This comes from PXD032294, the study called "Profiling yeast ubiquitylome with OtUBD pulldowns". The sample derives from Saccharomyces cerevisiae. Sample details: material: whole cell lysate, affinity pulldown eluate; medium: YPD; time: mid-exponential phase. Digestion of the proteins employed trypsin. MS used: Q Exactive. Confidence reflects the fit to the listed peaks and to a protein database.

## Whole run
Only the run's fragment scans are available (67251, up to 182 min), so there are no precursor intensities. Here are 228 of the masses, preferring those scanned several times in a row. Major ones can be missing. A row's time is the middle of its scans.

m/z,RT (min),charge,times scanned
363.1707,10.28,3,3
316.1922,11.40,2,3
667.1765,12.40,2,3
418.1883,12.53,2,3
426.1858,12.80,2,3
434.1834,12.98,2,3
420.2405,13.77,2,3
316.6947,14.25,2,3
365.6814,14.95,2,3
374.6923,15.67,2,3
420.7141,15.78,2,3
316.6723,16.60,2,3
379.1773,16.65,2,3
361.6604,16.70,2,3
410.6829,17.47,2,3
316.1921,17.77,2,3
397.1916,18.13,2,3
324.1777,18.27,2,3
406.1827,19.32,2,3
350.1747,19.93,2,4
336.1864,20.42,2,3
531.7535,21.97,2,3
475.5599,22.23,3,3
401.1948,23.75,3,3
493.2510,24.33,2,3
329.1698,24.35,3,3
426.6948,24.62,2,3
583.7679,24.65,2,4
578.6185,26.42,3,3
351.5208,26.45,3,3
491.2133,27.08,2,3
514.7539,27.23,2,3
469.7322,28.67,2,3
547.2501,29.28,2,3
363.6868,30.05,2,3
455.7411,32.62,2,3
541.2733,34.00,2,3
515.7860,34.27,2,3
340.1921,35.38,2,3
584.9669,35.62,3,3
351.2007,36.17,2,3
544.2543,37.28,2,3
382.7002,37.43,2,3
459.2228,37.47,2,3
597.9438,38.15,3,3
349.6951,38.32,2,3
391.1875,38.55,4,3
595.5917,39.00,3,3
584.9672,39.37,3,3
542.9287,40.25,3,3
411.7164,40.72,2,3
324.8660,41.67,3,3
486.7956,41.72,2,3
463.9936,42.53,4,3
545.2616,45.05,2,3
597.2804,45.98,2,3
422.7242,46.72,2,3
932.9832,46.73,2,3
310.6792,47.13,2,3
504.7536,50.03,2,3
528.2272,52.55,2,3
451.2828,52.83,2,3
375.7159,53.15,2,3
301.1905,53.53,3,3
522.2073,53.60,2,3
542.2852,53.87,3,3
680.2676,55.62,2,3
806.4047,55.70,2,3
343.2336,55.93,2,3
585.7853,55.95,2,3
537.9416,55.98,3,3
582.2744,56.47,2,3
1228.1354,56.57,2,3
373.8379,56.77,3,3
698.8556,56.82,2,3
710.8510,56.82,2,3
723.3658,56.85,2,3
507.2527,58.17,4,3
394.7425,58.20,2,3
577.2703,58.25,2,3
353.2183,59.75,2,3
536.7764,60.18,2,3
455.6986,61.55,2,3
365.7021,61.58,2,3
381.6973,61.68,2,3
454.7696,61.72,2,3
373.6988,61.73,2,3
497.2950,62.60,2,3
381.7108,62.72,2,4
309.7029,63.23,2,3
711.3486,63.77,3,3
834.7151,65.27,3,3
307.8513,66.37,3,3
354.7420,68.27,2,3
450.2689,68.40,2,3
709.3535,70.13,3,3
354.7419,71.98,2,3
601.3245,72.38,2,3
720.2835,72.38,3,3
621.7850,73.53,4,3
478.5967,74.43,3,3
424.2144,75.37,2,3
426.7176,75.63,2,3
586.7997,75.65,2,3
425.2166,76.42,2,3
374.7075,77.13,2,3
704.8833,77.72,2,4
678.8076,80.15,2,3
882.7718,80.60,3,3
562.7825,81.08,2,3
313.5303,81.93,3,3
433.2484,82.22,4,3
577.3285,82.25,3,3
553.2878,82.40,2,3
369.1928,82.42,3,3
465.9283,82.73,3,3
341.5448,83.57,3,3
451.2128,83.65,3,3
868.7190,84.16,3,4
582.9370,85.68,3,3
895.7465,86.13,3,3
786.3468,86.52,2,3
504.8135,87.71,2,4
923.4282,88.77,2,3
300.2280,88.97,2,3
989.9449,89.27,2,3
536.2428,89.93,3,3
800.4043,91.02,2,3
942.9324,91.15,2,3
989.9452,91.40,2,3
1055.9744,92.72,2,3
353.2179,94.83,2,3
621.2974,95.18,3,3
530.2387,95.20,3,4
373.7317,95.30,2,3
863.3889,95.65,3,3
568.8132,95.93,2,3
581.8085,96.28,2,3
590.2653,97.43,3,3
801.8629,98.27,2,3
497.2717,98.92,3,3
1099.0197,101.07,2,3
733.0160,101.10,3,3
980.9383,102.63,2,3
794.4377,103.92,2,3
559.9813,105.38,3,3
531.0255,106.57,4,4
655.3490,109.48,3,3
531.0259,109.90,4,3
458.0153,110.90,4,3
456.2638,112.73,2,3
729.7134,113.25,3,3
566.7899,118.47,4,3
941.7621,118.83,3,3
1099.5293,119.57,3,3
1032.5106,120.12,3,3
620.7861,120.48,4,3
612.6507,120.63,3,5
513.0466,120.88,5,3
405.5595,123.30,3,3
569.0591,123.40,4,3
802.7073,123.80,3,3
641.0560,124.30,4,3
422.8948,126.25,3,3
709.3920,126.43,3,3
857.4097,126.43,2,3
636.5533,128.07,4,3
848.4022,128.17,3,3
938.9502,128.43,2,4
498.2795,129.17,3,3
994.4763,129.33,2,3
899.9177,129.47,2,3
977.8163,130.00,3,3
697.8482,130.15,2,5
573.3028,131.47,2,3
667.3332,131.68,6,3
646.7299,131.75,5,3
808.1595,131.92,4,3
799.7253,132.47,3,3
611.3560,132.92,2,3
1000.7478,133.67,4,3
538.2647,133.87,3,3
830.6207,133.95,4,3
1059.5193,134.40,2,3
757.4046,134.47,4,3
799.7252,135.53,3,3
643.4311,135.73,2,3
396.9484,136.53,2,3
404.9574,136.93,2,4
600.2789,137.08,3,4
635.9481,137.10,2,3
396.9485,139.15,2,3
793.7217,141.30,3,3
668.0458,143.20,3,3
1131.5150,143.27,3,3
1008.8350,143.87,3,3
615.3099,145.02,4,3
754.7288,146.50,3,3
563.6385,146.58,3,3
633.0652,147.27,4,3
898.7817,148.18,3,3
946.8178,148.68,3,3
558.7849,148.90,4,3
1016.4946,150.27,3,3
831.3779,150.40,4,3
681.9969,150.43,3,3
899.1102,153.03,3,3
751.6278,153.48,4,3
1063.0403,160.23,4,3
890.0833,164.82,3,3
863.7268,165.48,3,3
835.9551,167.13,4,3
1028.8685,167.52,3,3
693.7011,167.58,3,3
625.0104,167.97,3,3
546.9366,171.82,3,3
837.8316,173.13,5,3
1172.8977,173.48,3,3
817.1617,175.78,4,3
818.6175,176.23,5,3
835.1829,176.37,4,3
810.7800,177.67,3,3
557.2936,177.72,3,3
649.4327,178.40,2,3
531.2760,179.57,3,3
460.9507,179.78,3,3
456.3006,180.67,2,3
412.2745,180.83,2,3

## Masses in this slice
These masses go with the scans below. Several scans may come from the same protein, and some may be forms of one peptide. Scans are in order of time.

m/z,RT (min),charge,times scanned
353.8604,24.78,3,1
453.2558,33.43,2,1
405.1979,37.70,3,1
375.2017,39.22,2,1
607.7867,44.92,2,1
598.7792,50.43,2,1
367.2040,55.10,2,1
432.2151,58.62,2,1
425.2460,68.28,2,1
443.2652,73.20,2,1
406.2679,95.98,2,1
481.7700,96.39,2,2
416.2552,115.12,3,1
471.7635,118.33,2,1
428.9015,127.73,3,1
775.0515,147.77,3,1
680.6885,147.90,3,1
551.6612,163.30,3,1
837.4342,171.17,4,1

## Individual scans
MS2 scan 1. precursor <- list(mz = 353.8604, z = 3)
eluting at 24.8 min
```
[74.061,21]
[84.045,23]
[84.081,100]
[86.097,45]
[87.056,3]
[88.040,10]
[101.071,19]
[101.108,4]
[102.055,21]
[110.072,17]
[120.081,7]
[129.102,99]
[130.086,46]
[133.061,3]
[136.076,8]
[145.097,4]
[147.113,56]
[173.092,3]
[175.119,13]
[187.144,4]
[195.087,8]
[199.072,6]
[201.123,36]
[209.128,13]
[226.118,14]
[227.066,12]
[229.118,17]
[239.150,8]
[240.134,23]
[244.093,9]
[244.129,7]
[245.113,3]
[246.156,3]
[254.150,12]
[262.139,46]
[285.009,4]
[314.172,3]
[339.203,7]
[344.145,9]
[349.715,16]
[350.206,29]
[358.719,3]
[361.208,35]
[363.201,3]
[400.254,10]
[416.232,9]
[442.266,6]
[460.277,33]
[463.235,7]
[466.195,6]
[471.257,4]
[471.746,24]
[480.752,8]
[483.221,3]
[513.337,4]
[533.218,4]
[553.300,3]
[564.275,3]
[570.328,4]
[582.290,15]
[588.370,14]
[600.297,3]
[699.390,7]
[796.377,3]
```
Peptide: VEDQKVVDK
Conf.: 0.99
Protein: Large ribosomal subunit protein eL6A (RPL6A, Q02326) (or a close relative)
Assignments: y1 (147.113), y1^2+ (74.061), y2 (262.139), y3 (361.208), y4 (460.277), y5 (588.370), y6^2+ (358.719), y7^2+ (416.232), y8^2+ (480.752), b2 (229.118), b3 (344.145), b5 (600.297), y1-H2O (129.102), y1-NH3 (130.086), y2-H2O (244.129), y2-NH3 (245.113), y4-H2O (442.266), y6-H2O^2+ (349.715), y6-NH3^2+ (350.206), y8-H2O^2+ (471.746), b5-H2O (582.290), a2 (201.123), internal DQ (244.093), internal VVD (314.172), internal DQKV (471.257), E-H2O immonium (84.045), K-NH3 immonium (84.081), D immonium (88.040), Q immonium (101.071), K immonium (101.108), E immonium (102.055)

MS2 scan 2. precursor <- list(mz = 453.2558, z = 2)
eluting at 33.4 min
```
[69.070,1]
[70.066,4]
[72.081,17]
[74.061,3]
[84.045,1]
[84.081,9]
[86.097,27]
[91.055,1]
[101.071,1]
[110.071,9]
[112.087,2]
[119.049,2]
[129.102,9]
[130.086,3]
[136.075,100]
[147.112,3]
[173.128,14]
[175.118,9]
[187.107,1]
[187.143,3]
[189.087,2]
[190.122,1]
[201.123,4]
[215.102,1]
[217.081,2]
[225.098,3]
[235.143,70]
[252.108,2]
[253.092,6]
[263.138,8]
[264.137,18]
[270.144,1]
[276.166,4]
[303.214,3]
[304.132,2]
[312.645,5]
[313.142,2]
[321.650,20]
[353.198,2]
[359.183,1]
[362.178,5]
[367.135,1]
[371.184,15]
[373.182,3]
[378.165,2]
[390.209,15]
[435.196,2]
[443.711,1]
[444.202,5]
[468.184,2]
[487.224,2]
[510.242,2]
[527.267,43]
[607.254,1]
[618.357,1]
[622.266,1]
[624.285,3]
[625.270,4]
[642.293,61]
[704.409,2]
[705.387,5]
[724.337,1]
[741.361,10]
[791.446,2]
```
Peptide: SLSSIDKR
Conf.: 0.90
Protein: Diacylglycerol O-acyltransferase 1 (DGA1, Q08650)
Assignments: y1 (175.118), y2 (303.214), y5 (618.357), y6 (705.387), y6^2+ (353.198), b2 (201.123), b3-H2O (270.144), a2 (173.128), K-NH3 immonium (84.081), L/I immonium (86.097), R-NH3 immonium (112.087)

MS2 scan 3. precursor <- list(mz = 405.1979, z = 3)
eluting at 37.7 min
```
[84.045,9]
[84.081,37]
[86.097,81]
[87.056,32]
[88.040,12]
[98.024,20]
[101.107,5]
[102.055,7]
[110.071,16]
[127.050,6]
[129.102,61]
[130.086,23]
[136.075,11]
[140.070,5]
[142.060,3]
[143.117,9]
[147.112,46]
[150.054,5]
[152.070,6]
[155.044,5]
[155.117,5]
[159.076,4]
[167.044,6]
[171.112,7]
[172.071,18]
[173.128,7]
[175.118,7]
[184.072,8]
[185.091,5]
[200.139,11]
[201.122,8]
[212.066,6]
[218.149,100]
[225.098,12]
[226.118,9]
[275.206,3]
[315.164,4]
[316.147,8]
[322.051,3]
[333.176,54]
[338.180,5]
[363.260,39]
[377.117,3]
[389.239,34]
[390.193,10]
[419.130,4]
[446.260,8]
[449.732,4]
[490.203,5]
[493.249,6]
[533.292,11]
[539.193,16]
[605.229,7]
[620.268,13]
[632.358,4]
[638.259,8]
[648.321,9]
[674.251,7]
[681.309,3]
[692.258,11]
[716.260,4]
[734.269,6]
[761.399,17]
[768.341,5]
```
Peptide: NNSHLDSIDAK
Conf.: 0.99
Protein: Phenylalanine--tRNA ligase alpha subunit (FRS2, P15625)
Assignments: y1 (147.112), y2 (218.149), y3 (333.176), y4 (446.260), y5 (533.292), y6 (648.321), y7 (761.399), y8^2+ (449.732), y9^2+ (493.249), y1-H2O (129.102), y1-NH3 (130.086), y2-H2O (200.139), y2-NH3 (201.122), y3-H2O (315.164), y3-NH3 (316.147), b2-NH3 (212.066), b9-NH3^2+ (490.203), a1 (87.056), internal SH (225.098), internal SHL (338.180), K-NH3 immonium (84.081), L/I immonium (86.097), D immonium (88.040), K immonium (101.107), H immonium (110.071)

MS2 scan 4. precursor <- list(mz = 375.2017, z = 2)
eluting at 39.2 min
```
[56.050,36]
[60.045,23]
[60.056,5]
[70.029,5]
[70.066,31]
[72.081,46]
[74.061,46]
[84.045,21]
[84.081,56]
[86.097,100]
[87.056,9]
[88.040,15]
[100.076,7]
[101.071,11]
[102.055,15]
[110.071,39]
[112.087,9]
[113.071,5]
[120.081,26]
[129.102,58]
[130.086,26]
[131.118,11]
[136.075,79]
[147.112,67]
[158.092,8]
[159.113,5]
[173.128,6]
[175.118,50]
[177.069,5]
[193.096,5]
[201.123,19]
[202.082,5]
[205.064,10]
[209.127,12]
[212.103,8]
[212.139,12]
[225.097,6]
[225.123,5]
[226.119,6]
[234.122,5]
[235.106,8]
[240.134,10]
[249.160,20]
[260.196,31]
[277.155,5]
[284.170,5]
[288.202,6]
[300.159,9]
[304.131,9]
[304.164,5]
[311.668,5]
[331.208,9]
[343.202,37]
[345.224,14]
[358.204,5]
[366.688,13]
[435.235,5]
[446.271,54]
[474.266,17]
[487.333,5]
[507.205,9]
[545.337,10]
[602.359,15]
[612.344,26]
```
Peptide: M(+15.99)GVTGLR
Conf.: 0.99
Protein: Phenylalanine--tRNA ligase alpha subunit (FRS2, P15625)
Assignments: y1 (175.118), y2 (288.202), y3 (345.224), y4 (446.271), y5 (545.337), y6 (602.359), b2 (205.064), b3 (304.131), y1-NH3 (158.092), b3-CH4SO (240.134), a2 (177.069), precursor-CH4SO^2+ (343.202), precursor-NH3^2+ (366.688), V immonium (72.081), T immonium (74.061), L/I immonium (86.097), R-NH3 immonium (112.087)

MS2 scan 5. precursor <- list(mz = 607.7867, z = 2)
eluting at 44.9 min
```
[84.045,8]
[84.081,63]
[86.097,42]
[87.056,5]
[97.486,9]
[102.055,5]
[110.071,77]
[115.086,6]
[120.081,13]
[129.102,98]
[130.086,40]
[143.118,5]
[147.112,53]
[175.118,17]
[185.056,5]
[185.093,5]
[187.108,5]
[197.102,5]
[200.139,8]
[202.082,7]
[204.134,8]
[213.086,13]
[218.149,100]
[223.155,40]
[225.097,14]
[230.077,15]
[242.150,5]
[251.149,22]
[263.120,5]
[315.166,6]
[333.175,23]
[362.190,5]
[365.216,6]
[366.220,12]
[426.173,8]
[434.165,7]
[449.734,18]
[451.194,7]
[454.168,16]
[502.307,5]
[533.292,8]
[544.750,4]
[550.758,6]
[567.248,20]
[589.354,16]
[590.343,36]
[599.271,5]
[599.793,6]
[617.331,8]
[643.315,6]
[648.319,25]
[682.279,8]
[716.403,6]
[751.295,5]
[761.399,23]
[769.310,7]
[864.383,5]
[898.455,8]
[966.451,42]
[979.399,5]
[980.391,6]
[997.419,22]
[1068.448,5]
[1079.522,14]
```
Compared with scan 3, this peptide measures about 0.99 Da heavier. Shared peaks include scan 3's y1, y2, y3, y5, y6, y7 and y8^2+.
Peptide: NN(+0.98)SHLDSIDAK
Conf.: 0.85
Alternative assignments: N(+0.98)NSHLDSIDAK (0.15)
Protein: Phenylalanine--tRNA ligase alpha subunit (FRS2, P15625)
Assignments under the best match: y1 (147.112), y2 (218.149), y3 (333.175), y5 (533.292), y6 (648.319), y7 (761.399), y8 (898.455), y8^2+ (449.734), y10^2+ (550.758), b2 (230.077), b4 (454.168), b5 (567.248), b6 (682.279), b7 (769.310), b9 (997.419), b10 (1068.448), y1-H2O (129.102), y1-NH3 (130.086), y2-H2O (200.139), y3-H2O (315.166), b7-H2O (751.295), b8-H2O (864.383), b9-H2O (979.399), b9-NH3 (980.391), a1 (87.056), a2 (202.082), a4 (426.173), precursor-NH3^2+ (599.271), internal SH-CO (197.102), internal HL-CO (223.155), internal SH (225.097), internal HL (251.149), K-NH3 immonium (84.081), L/I immonium (86.097), H immonium (110.071)

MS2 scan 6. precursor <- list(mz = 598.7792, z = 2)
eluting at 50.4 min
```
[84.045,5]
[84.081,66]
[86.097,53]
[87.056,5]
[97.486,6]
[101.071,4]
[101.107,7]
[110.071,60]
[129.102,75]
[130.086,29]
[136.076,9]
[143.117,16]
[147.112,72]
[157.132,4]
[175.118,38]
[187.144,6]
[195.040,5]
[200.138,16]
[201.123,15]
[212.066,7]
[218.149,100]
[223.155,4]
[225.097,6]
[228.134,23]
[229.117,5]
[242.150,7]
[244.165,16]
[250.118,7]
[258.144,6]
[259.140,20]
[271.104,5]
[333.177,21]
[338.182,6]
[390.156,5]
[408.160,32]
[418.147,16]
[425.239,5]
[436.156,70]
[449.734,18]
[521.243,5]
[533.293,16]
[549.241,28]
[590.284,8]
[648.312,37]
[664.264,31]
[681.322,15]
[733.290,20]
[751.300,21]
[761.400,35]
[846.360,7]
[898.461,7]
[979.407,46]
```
Peptide: N(-17.03)NSHLDSIDAK
Conf.: 0.35
Alternative assignments: NN(-17.03)SHLDSIDAK (0.35)
Protein: Phenylalanine--tRNA ligase alpha subunit (FRS2, P15625), if the peptide is right
Assignments under the best match: y1 (147.112), y2 (218.149), y3 (333.177), y5 (533.293), y6 (648.312), y7 (761.400), y8 (898.461), y8^2+ (449.734), b2 (212.066), b4 (436.156), b5 (549.241), b6 (664.264), b7 (751.300), b9 (979.407), y1-H2O (129.102), y1-NH3 (130.086), y2-H2O (200.138), y2-NH3 (201.123), y5-H2O^2+ (258.144), b2-NH3 (195.040), b4-H2O (418.147), b7-H2O (733.290), b8-H2O (846.360), a3 (271.104), a4 (408.160), a5 (521.243), internal SH (225.097), internal LD (229.117), internal SHL (338.182), K-NH3 immonium (84.081), L/I immonium (86.097), N immonium (87.056), K immonium (101.107), H immonium (110.071)

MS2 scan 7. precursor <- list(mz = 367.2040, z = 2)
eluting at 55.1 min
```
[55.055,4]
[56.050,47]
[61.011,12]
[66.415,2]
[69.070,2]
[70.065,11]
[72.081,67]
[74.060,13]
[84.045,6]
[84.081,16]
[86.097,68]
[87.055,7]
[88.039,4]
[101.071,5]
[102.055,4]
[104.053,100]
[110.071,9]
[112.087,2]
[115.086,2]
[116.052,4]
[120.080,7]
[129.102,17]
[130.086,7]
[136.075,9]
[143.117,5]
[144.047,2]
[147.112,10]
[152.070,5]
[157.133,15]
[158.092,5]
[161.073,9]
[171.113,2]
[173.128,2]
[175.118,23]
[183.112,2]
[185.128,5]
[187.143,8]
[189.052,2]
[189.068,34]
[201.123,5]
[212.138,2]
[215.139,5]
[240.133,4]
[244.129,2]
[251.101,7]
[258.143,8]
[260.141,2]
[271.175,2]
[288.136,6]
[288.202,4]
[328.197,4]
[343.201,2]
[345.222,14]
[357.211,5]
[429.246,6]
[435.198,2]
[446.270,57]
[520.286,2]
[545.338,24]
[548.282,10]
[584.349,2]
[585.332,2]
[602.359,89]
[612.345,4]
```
Compared with scan 4, this peptide measures about 16.00 Da lighter. Shared peaks include that scan's y1, y2, y3, y4, y5 and y6. Moved by the same mass: scan 4's b2 to 189.068, b3 to 288.136.
Peptide: MGVTGLR
Conf.: 0.99
Protein: Phenylalanine--tRNA ligase alpha subunit (FRS2, P15625)
Assignments: y1 (175.118), y2 (288.202), y3 (345.222), y4 (446.270), y5 (545.338), y6 (602.359), b2 (189.068), b3 (288.136), y1-NH3 (158.092), y2-NH3 (271.175), y3-NH3 (328.197), y4-NH3 (429.246), y6-H2O (584.349), y6-NH3 (585.332), a2 (161.073), a3 (260.141), internal GL-CO (143.117), internal GL (171.113), internal VT-CO (173.128), internal VT-H2O (183.112), internal VT (201.123), internal GVT-H2O (240.133), internal GVT (258.143), V immonium (72.081), T immonium (74.060), L/I immonium (86.097), M immonium (104.053), R-NH3 immonium (112.087)

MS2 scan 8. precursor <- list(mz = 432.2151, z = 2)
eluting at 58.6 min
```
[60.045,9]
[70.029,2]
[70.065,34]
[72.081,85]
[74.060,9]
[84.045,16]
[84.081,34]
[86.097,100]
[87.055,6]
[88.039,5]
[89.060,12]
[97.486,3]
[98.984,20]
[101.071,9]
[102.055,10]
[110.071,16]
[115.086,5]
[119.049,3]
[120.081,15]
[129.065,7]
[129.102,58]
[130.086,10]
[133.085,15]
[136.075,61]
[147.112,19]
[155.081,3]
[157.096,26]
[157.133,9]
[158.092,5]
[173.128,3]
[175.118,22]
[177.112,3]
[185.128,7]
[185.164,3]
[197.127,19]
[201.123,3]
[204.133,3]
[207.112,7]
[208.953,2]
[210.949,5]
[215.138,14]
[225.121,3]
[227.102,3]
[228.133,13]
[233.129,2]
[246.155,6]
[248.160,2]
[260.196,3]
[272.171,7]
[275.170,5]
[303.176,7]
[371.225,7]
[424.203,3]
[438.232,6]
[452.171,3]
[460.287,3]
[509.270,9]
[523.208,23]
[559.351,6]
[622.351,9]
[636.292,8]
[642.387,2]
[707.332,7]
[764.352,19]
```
Peptide: VGALAC(+45.99)QR
Conf.: 0.99
Protein: Putative alanyl-tRNA editing protein alaX (YNL040W, P53960)
Assignments: y1 (175.118), y2 (303.176), y3 (452.171), y4 (523.208), y5 (636.292), y6 (707.332), y7 (764.352), b2 (157.096), b3 (228.133), y1-NH3 (158.092), a2 (129.102), internal GA (129.065), internal AL-CO (157.133), internal AL (185.128), V immonium (72.081), Q-NH3 immonium (84.045), L/I immonium (86.097), Q immonium (101.071)

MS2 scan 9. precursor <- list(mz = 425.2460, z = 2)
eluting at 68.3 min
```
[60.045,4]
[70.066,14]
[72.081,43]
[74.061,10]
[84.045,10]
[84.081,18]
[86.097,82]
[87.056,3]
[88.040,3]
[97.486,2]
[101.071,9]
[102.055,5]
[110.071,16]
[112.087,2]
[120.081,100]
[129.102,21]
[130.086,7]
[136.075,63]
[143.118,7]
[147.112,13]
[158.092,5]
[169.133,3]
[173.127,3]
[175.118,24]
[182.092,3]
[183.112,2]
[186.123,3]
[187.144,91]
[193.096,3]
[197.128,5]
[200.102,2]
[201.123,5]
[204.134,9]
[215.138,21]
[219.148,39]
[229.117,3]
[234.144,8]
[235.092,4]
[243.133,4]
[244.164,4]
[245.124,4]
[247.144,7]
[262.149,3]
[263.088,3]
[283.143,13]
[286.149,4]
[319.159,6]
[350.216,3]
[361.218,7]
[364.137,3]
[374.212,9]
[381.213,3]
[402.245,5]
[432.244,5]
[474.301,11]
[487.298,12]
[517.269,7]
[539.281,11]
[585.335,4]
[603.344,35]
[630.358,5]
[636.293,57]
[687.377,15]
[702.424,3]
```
Peptide: FVEIVSR
Conf.: 0.99
Protein: Anaphase-promoting complex subunit 11 (APC11, Q12157)
Assignments: y1 (175.118), y2 (262.149), y3 (361.218), y4 (474.301), y5 (603.344), b2 (247.144), y1-NH3 (158.092), y2-NH3 (245.124), y5-H2O (585.335), a2 (219.148), internal VE-CO (201.123), internal EI-CO (215.138), internal VE (229.117), internal EI (243.133), S immonium (60.045), V immonium (72.081), E-H2O immonium (84.045), L/I immonium (86.097), E immonium (102.055), R-NH3 immonium (112.087), F immonium (120.081)

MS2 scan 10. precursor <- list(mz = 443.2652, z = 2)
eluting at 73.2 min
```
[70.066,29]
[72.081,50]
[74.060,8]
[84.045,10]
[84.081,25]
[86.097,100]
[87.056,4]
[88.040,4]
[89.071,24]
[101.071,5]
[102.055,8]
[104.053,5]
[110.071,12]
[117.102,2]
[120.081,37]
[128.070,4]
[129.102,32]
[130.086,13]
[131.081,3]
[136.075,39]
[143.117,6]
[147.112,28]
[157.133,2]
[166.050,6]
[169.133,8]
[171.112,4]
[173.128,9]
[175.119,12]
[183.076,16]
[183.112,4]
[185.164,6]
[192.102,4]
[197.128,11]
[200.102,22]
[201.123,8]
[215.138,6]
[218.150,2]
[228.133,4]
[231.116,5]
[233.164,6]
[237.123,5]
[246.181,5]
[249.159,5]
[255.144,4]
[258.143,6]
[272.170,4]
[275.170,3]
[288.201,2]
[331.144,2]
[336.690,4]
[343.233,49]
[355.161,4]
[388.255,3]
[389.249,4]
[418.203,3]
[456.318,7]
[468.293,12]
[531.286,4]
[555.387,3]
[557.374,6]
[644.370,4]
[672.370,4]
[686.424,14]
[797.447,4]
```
Peptide: AQMVIPVK
Conf.: 0.99
Protein: Translocation protein SEC62 (SEC62, P21825)
Assignments: y1 (147.112), y2 (246.181), y3 (343.233), y4 (456.318), y5 (555.387), y6 (686.424), b2 (200.102), b3 (331.144), y1-H2O (129.102), y1-NH3 (130.086), b2-NH3 (183.076), internal PV-CO (169.133), internal PV (197.128), internal MV (231.116), P immonium (70.066), V immonium (72.081), Q-NH3 immonium (84.045), K-NH3 immonium (84.081), L/I immonium (86.097), Q immonium (101.071), M immonium (104.053)

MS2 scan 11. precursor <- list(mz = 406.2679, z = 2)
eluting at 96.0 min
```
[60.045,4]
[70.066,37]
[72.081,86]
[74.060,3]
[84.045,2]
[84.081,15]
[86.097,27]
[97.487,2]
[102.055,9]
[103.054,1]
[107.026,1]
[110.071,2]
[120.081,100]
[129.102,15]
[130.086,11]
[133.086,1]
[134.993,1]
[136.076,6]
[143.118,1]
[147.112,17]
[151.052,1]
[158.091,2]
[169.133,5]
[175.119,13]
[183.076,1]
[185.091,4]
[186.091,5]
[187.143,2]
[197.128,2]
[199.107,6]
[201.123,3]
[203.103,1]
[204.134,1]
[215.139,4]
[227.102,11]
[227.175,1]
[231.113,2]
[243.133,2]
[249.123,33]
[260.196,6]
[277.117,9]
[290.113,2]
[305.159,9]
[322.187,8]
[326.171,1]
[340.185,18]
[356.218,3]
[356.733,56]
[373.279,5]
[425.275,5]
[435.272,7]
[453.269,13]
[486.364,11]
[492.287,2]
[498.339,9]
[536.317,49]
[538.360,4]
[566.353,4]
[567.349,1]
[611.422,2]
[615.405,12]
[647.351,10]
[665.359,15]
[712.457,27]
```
Peptide: VPELLLK
Conf.: 0.99
Protein: Ribosomal RNA-processing protein 12 (RRP12, Q12754)
Assignments: y1 (147.112), y2 (260.196), y3 (373.279), y4 (486.364), y5 (615.405), y6 (712.457), y6^2+ (356.733), b2 (197.128), b3 (326.171), y1-H2O (129.102), y1-NH3 (130.086), a2 (169.133), internal PE-CO (199.107), internal EL-CO (215.139), internal PE (227.102), internal LL (227.175), internal EL (243.133), internal PEL (340.185), internal ELL (356.218), internal PELL (453.269), internal PELLL (566.353), P immonium (70.066), V immonium (72.081), E-H2O immonium (84.045), K-NH3 immonium (84.081), L/I immonium (86.097), E immonium (102.055)

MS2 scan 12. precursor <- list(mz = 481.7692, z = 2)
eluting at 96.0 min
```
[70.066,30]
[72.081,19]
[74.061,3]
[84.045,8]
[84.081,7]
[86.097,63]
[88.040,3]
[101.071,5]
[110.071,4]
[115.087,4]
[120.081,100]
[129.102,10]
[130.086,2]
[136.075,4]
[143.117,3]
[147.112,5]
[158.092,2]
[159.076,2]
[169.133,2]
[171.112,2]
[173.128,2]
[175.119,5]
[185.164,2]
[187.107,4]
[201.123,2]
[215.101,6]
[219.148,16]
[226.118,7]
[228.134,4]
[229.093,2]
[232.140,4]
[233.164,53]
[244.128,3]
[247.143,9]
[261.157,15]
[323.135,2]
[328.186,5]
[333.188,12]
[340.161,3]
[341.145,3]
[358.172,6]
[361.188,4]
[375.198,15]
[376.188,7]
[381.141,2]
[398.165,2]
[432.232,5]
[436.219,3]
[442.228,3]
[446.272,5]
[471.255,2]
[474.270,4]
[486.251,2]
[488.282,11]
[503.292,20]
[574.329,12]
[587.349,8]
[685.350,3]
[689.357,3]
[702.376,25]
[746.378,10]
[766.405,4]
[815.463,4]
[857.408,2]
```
Peptide: FLDVLNNK
Conf.: 0.99
Protein: Uncharacterized ABC transporter ATP-binding protein YDR061W (YDR061W, Q12298)
Assignments: y1 (147.112), y3 (375.198), y4 (488.282), y5 (587.349), y7 (815.463), b2 (261.157), b3 (376.188), b6 (702.376), y1-H2O (129.102), y1-NH3 (130.086), y2-NH3 (244.128), y4-NH3 (471.255), b3-H2O (358.172), b6-NH3 (685.350), a2 (233.164), internal DV-CO (187.107), internal DV (215.101), internal LN (228.134), internal NN (229.093), internal LDV (328.186), internal DVLN (442.228), V immonium (72.081), K-NH3 immonium (84.081), L/I immonium (86.097), D immonium (88.040), F immonium (120.081)

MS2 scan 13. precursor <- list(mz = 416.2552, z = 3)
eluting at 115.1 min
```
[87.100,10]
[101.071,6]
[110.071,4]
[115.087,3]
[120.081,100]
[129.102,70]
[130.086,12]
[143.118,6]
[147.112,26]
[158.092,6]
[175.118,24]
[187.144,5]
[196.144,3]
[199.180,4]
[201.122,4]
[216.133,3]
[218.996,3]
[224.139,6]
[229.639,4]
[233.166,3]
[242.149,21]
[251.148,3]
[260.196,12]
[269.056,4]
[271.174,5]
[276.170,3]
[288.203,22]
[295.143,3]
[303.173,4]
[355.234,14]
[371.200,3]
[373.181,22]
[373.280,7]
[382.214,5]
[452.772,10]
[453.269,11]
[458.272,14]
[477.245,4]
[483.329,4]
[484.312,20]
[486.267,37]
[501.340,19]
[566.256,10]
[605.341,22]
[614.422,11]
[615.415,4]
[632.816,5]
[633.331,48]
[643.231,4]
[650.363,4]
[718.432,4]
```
Peptide: SREIFIQLIK
Conf.: 0.99
Protein: Translocation protein SEC62 (SEC62, P21825)
Assignments: y1 (147.112), y2 (260.196), y3 (373.280), y3^2+ (187.144), y4 (501.340), y5 (614.422), b3 (373.181), b4 (486.267), b5 (633.331), y1-H2O (129.102), y1-NH3 (130.086), y4-H2O (483.329), y4-NH3 (484.312), a4 (458.272), a5 (605.341), internal IQ (242.149), internal IQL (355.234), Q immonium (101.071), F immonium (120.081)

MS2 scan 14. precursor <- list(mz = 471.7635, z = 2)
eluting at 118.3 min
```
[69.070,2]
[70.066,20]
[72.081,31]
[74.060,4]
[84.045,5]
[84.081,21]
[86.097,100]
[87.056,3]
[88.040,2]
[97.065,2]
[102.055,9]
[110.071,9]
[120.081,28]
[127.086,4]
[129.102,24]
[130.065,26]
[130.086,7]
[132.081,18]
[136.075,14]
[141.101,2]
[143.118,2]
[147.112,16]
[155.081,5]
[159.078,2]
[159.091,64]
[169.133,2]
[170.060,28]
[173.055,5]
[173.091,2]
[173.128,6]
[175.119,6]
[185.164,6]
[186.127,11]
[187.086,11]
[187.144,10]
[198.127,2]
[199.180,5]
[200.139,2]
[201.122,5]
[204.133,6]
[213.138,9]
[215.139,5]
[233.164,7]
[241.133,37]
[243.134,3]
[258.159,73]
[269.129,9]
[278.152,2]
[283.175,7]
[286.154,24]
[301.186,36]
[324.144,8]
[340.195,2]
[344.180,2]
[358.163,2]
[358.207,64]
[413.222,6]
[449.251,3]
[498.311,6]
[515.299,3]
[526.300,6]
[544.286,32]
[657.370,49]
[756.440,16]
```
Peptide: WVIWGPGK
Conf.: 0.99
Protein: Uncharacterized ABC transporter ATP-binding protein YDR061W (YDR061W, Q12298)
Assignments: y1 (147.112), y2 (204.133), y3 (301.186), y4 (358.207), y5 (544.286), y6 (657.370), y7 (756.440), b2 (286.154), y1-H2O (129.102), y1-NH3 (130.086), y3-H2O (283.175), y4-H2O (340.195), a2 (258.159), internal GP-CO (127.086), internal GP (155.081), P immonium (70.066), V immonium (72.081), K-NH3 immonium (84.081), L/I immonium (86.097), W immonium (159.091)

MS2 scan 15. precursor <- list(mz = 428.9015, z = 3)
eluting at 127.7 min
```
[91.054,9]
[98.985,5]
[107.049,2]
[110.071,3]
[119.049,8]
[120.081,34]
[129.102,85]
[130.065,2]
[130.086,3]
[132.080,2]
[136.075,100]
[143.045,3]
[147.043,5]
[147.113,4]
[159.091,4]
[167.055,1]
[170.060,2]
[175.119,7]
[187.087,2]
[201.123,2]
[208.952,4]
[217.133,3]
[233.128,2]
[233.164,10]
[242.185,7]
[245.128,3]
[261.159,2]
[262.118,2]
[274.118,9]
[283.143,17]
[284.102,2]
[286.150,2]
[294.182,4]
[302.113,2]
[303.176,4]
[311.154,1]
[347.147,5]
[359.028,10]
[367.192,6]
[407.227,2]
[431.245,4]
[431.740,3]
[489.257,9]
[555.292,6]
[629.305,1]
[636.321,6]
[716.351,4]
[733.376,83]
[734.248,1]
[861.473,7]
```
Peptide: YFLKPFWQR
Conf.: 0.99
Protein: Choline/ethanolaminephosphotransferase 1 (EPT1, P22140)
Assignments: y1 (175.119), y2 (303.176), y3 (489.257), y3^2+ (245.128), y4 (636.321), y5 (733.376), y5^2+ (367.192), y6 (861.473), y6^2+ (431.245), y2-NH3 (286.150), y5-NH3 (716.351), a2 (283.143), internal FL-CO (233.164), internal LK (242.185), internal FL (261.159), F immonium (120.081), Y immonium (136.075), W immonium (159.091)

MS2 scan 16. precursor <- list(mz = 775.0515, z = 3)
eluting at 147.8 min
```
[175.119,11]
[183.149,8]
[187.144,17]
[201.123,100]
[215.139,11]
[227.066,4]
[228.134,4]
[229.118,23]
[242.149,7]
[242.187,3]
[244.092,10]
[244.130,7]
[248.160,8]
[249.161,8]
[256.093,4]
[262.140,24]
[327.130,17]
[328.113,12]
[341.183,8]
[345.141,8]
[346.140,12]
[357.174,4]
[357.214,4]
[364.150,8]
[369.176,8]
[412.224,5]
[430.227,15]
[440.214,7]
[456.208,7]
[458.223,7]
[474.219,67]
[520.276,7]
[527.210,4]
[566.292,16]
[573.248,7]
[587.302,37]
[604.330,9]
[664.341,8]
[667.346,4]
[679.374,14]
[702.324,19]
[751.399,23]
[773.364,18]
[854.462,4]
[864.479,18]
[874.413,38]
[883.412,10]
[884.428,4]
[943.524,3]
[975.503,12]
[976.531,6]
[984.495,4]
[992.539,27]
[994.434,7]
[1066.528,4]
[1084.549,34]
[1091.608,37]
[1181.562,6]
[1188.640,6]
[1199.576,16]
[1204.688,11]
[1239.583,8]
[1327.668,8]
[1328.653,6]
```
Peptide: DLQDTFYIKDPLTADLPDDK
Conf.: 0.98
Protein: Phenylalanine--tRNA ligase alpha subunit (FRS2, P15625)
Assignments: y2 (262.140), y4 (474.219), y5 (587.302), y6 (702.324), y7 (773.364), y8 (874.413), y10 (1084.549), y11 (1199.576), y12 (1327.668), y12^2+ (664.341), b2 (229.118), b3 (357.174), b5 (573.248), b10 (1239.583), y2-H2O (244.130), y4-H2O (456.208), y10-H2O (1066.528), y11-H2O (1181.562), a2 (201.123), internal LT-CO (187.144), internal LT (215.139), internal LQ (242.149), internal IK (242.187), internal QD (244.092), internal QDT-H2O (327.130), internal PDD (328.113), internal KDP (341.183), internal QDT (345.141), internal DTF-H2O (346.140), internal IKD (357.214), internal DTF (364.150), internal LQDT (458.223), internal YIKD (520.276), internal DTFY (527.210)

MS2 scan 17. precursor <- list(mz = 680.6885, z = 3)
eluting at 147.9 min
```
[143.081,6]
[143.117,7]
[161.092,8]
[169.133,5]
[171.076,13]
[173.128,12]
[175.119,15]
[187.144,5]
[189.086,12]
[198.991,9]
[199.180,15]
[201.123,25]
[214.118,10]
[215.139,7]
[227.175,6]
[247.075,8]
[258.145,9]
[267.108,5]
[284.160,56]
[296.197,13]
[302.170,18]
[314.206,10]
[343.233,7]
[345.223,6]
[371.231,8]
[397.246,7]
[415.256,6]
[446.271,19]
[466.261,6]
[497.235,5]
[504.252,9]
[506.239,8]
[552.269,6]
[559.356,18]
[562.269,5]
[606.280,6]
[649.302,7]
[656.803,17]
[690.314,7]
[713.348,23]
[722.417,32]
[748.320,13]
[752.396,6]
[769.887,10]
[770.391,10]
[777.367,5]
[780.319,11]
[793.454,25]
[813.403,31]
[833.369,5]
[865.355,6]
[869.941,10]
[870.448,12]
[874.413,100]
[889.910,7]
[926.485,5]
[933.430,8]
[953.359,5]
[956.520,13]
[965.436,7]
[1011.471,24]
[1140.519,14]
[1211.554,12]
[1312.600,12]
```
Peptide: STLLSLLTAEHPQSWNSR
Conf.: 0.99
Protein: Uncharacterized ABC transporter ATP-binding protein YDR061W (YDR061W, Q12298)
Assignments: y1 (175.119), y4 (562.269), y5 (649.302), y6 (777.367), y7 (874.413), y8 (1011.471), y8^2+ (506.239), y9 (1140.519), y10 (1211.554), y10^2+ (606.280), y11 (1312.600), y11^2+ (656.803), y12^2+ (713.348), y13^2+ (769.887), y14^2+ (813.403), y15^2+ (869.941), y16^2+ (926.485), b2 (189.086), b3 (302.170), b4 (415.256), y8-H2O^2+ (497.235), b2-H2O (171.076), b3-H2O (284.160), b4-H2O (397.246), a2 (161.092), internal LS-CO (173.128), internal TL-CO (187.144), internal LL-CO (199.180), internal LS (201.123), internal TL (215.139), internal LL (227.175), internal EH (267.108), internal LLS-H2O (296.197), internal LLS (314.206), y13^2+ iso1 (770.391), y15^2+ iso1 (870.448)

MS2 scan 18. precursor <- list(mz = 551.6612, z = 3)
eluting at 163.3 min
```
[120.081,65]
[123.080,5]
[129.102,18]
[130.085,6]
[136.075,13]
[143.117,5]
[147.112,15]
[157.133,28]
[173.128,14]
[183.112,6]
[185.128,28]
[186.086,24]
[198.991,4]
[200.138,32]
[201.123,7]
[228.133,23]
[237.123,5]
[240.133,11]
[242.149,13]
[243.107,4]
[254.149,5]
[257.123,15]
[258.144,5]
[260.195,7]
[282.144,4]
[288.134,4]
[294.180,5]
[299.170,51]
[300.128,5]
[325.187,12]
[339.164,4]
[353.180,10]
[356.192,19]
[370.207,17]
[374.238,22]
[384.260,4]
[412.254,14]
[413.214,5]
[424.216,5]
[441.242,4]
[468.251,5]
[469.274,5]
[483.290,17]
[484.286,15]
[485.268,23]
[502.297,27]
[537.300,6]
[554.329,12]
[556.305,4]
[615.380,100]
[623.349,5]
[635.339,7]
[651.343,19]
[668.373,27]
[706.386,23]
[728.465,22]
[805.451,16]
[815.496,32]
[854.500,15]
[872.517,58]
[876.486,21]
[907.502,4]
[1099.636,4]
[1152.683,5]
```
Peptide: IANLAANLGSILQNLK
Conf.: 0.99
Protein: Putative alanyl-tRNA editing protein alaX (YNL040W, P53960)
Assignments: y1 (147.112), y2 (260.195), y3 (374.238), y4 (502.297), y5 (615.380), y6 (728.465), y7 (815.496), y8 (872.517), y10 (1099.636), b2 (185.128), b3 (299.170), b4 (412.254), b5 (483.290), b6 (554.329), b7 (668.373), y1-H2O (129.102), y1-NH3 (130.085), y4-H2O (484.286), y4-NH3 (485.268), y8-H2O (854.500), b3-NH3 (282.144), b6-NH3 (537.300), b7-NH3 (651.343), b10-H2O (907.502), a2 (157.133), a4 (384.260), internal SI-CO (173.128), internal SI-H2O (183.112), internal AN (186.086), internal NL-CO (200.138), internal SI (201.123), internal NL (228.133), internal LGS-H2O (240.133), internal LQ (242.149), internal QN (243.107), internal AAN (257.123), internal LGS (258.144), internal LQN (356.192), internal ANLA (370.207), internal ILQN (469.274)

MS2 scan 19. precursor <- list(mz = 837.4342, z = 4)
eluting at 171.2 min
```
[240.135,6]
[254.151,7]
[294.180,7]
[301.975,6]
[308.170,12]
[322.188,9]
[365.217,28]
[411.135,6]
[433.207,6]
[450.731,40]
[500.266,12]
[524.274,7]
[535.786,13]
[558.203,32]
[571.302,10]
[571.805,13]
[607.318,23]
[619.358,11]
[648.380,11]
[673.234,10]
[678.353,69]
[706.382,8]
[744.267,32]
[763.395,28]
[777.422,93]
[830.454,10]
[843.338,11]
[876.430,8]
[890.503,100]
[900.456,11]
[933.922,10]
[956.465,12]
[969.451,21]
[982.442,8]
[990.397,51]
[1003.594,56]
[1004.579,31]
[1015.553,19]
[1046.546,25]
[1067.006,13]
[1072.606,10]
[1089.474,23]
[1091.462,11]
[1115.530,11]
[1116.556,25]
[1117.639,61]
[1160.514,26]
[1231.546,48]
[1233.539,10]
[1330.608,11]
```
Peptide: ALDAVHAVLLNPPVAPTAEHVAAVFVADFC(+45.99)DK
Conf.: 0.90
Protein: Ribosomal RNA-processing protein 12 (RRP12, Q12754)
Assignments: y3 (411.135), y4 (558.203), y5 (673.234), y6 (744.267), y7 (843.338), y8 (990.397), y9 (1089.474), y10 (1160.514), y11 (1231.546), y12 (1330.608), y20^2+ (1067.006), y21^2+ (1115.530), b6 (607.318), b7 (678.353), b8 (777.422), b9 (890.503), b10 (1003.594), b11 (1117.639), internal PPV (294.180), internal AVH (308.170), internal PPVA (365.217), internal FVAD (433.207)

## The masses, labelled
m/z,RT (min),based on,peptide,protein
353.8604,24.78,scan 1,VEDQKVVDK,RPL6A (or a close relative)
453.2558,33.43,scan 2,SLSSIDKR,DGA1
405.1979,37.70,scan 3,NNSHLDSIDAK,FRS2
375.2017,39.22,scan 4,M(+15.99)GVTGLR,FRS2
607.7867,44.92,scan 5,NN(+0.98)SHLDSIDAK (site uncertain),FRS2
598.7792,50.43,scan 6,N(-17.03)NSHLDSIDAK (only a guess),"FRS2, if the peptide is right"
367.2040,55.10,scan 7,MGVTGLR,FRS2
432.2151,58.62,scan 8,VGALAC(+45.99)QR,YNL040W
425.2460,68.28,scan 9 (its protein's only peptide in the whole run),FVEIVSR,APC11 (rests on one peptide)
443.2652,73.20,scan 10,AQMVIPVK,SEC62
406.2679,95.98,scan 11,VPELLLK,RRP12
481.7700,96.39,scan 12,FLDVLNNK,YDR061W
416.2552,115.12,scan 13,SREIFIQLIK,SEC62
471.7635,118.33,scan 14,WVIWGPGK,YDR061W
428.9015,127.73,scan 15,YFLKPFWQR,EPT1
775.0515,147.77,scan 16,DLQDTFYIKDPLTADLPDDK,FRS2
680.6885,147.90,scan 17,STLLSLLTAEHPQSWNSR,YDR061W
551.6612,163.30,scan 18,IANLAANLGSILQNLK,YNL040W
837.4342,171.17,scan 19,ALDAVHAVLLNPPVAPTAEHVAAVFVADFC(+45.99)DK,RRP12

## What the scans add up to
- Scans 3, 4, 5, 7 and 16: 3 peptides of Phenylalanine--tRNA ligase alpha subunit (FRS2, P15625). These scans cover residues 147-157, 275-294 and 400-406 of its 503 residues. Scan 6 may belong here too.
- Scans 8 and 18: 2 peptides of Putative alanyl-tRNA editing protein alaX (YNL040W, P53960). These scans cover residues 10-17 and 405-420 of its 456 residues.
- Scans 10 and 13: 2 peptides of Translocation protein SEC62 (SEC62, P21825). These scans cover residues 86-103 of its 274 residues.
- Scans 11 and 19: 2 peptides of Ribosomal RNA-processing protein 12 (RRP12, Q12754). These scans cover residues 179-210 and 966-972 of its 1228 residues.
- Scans 12, 14 and 17: 3 peptides of Uncharacterized ABC transporter ATP-binding protein YDR061W (YDR061W, Q12298). These scans cover residues 42-49, 52-59 and 346-363 of its 539 residues.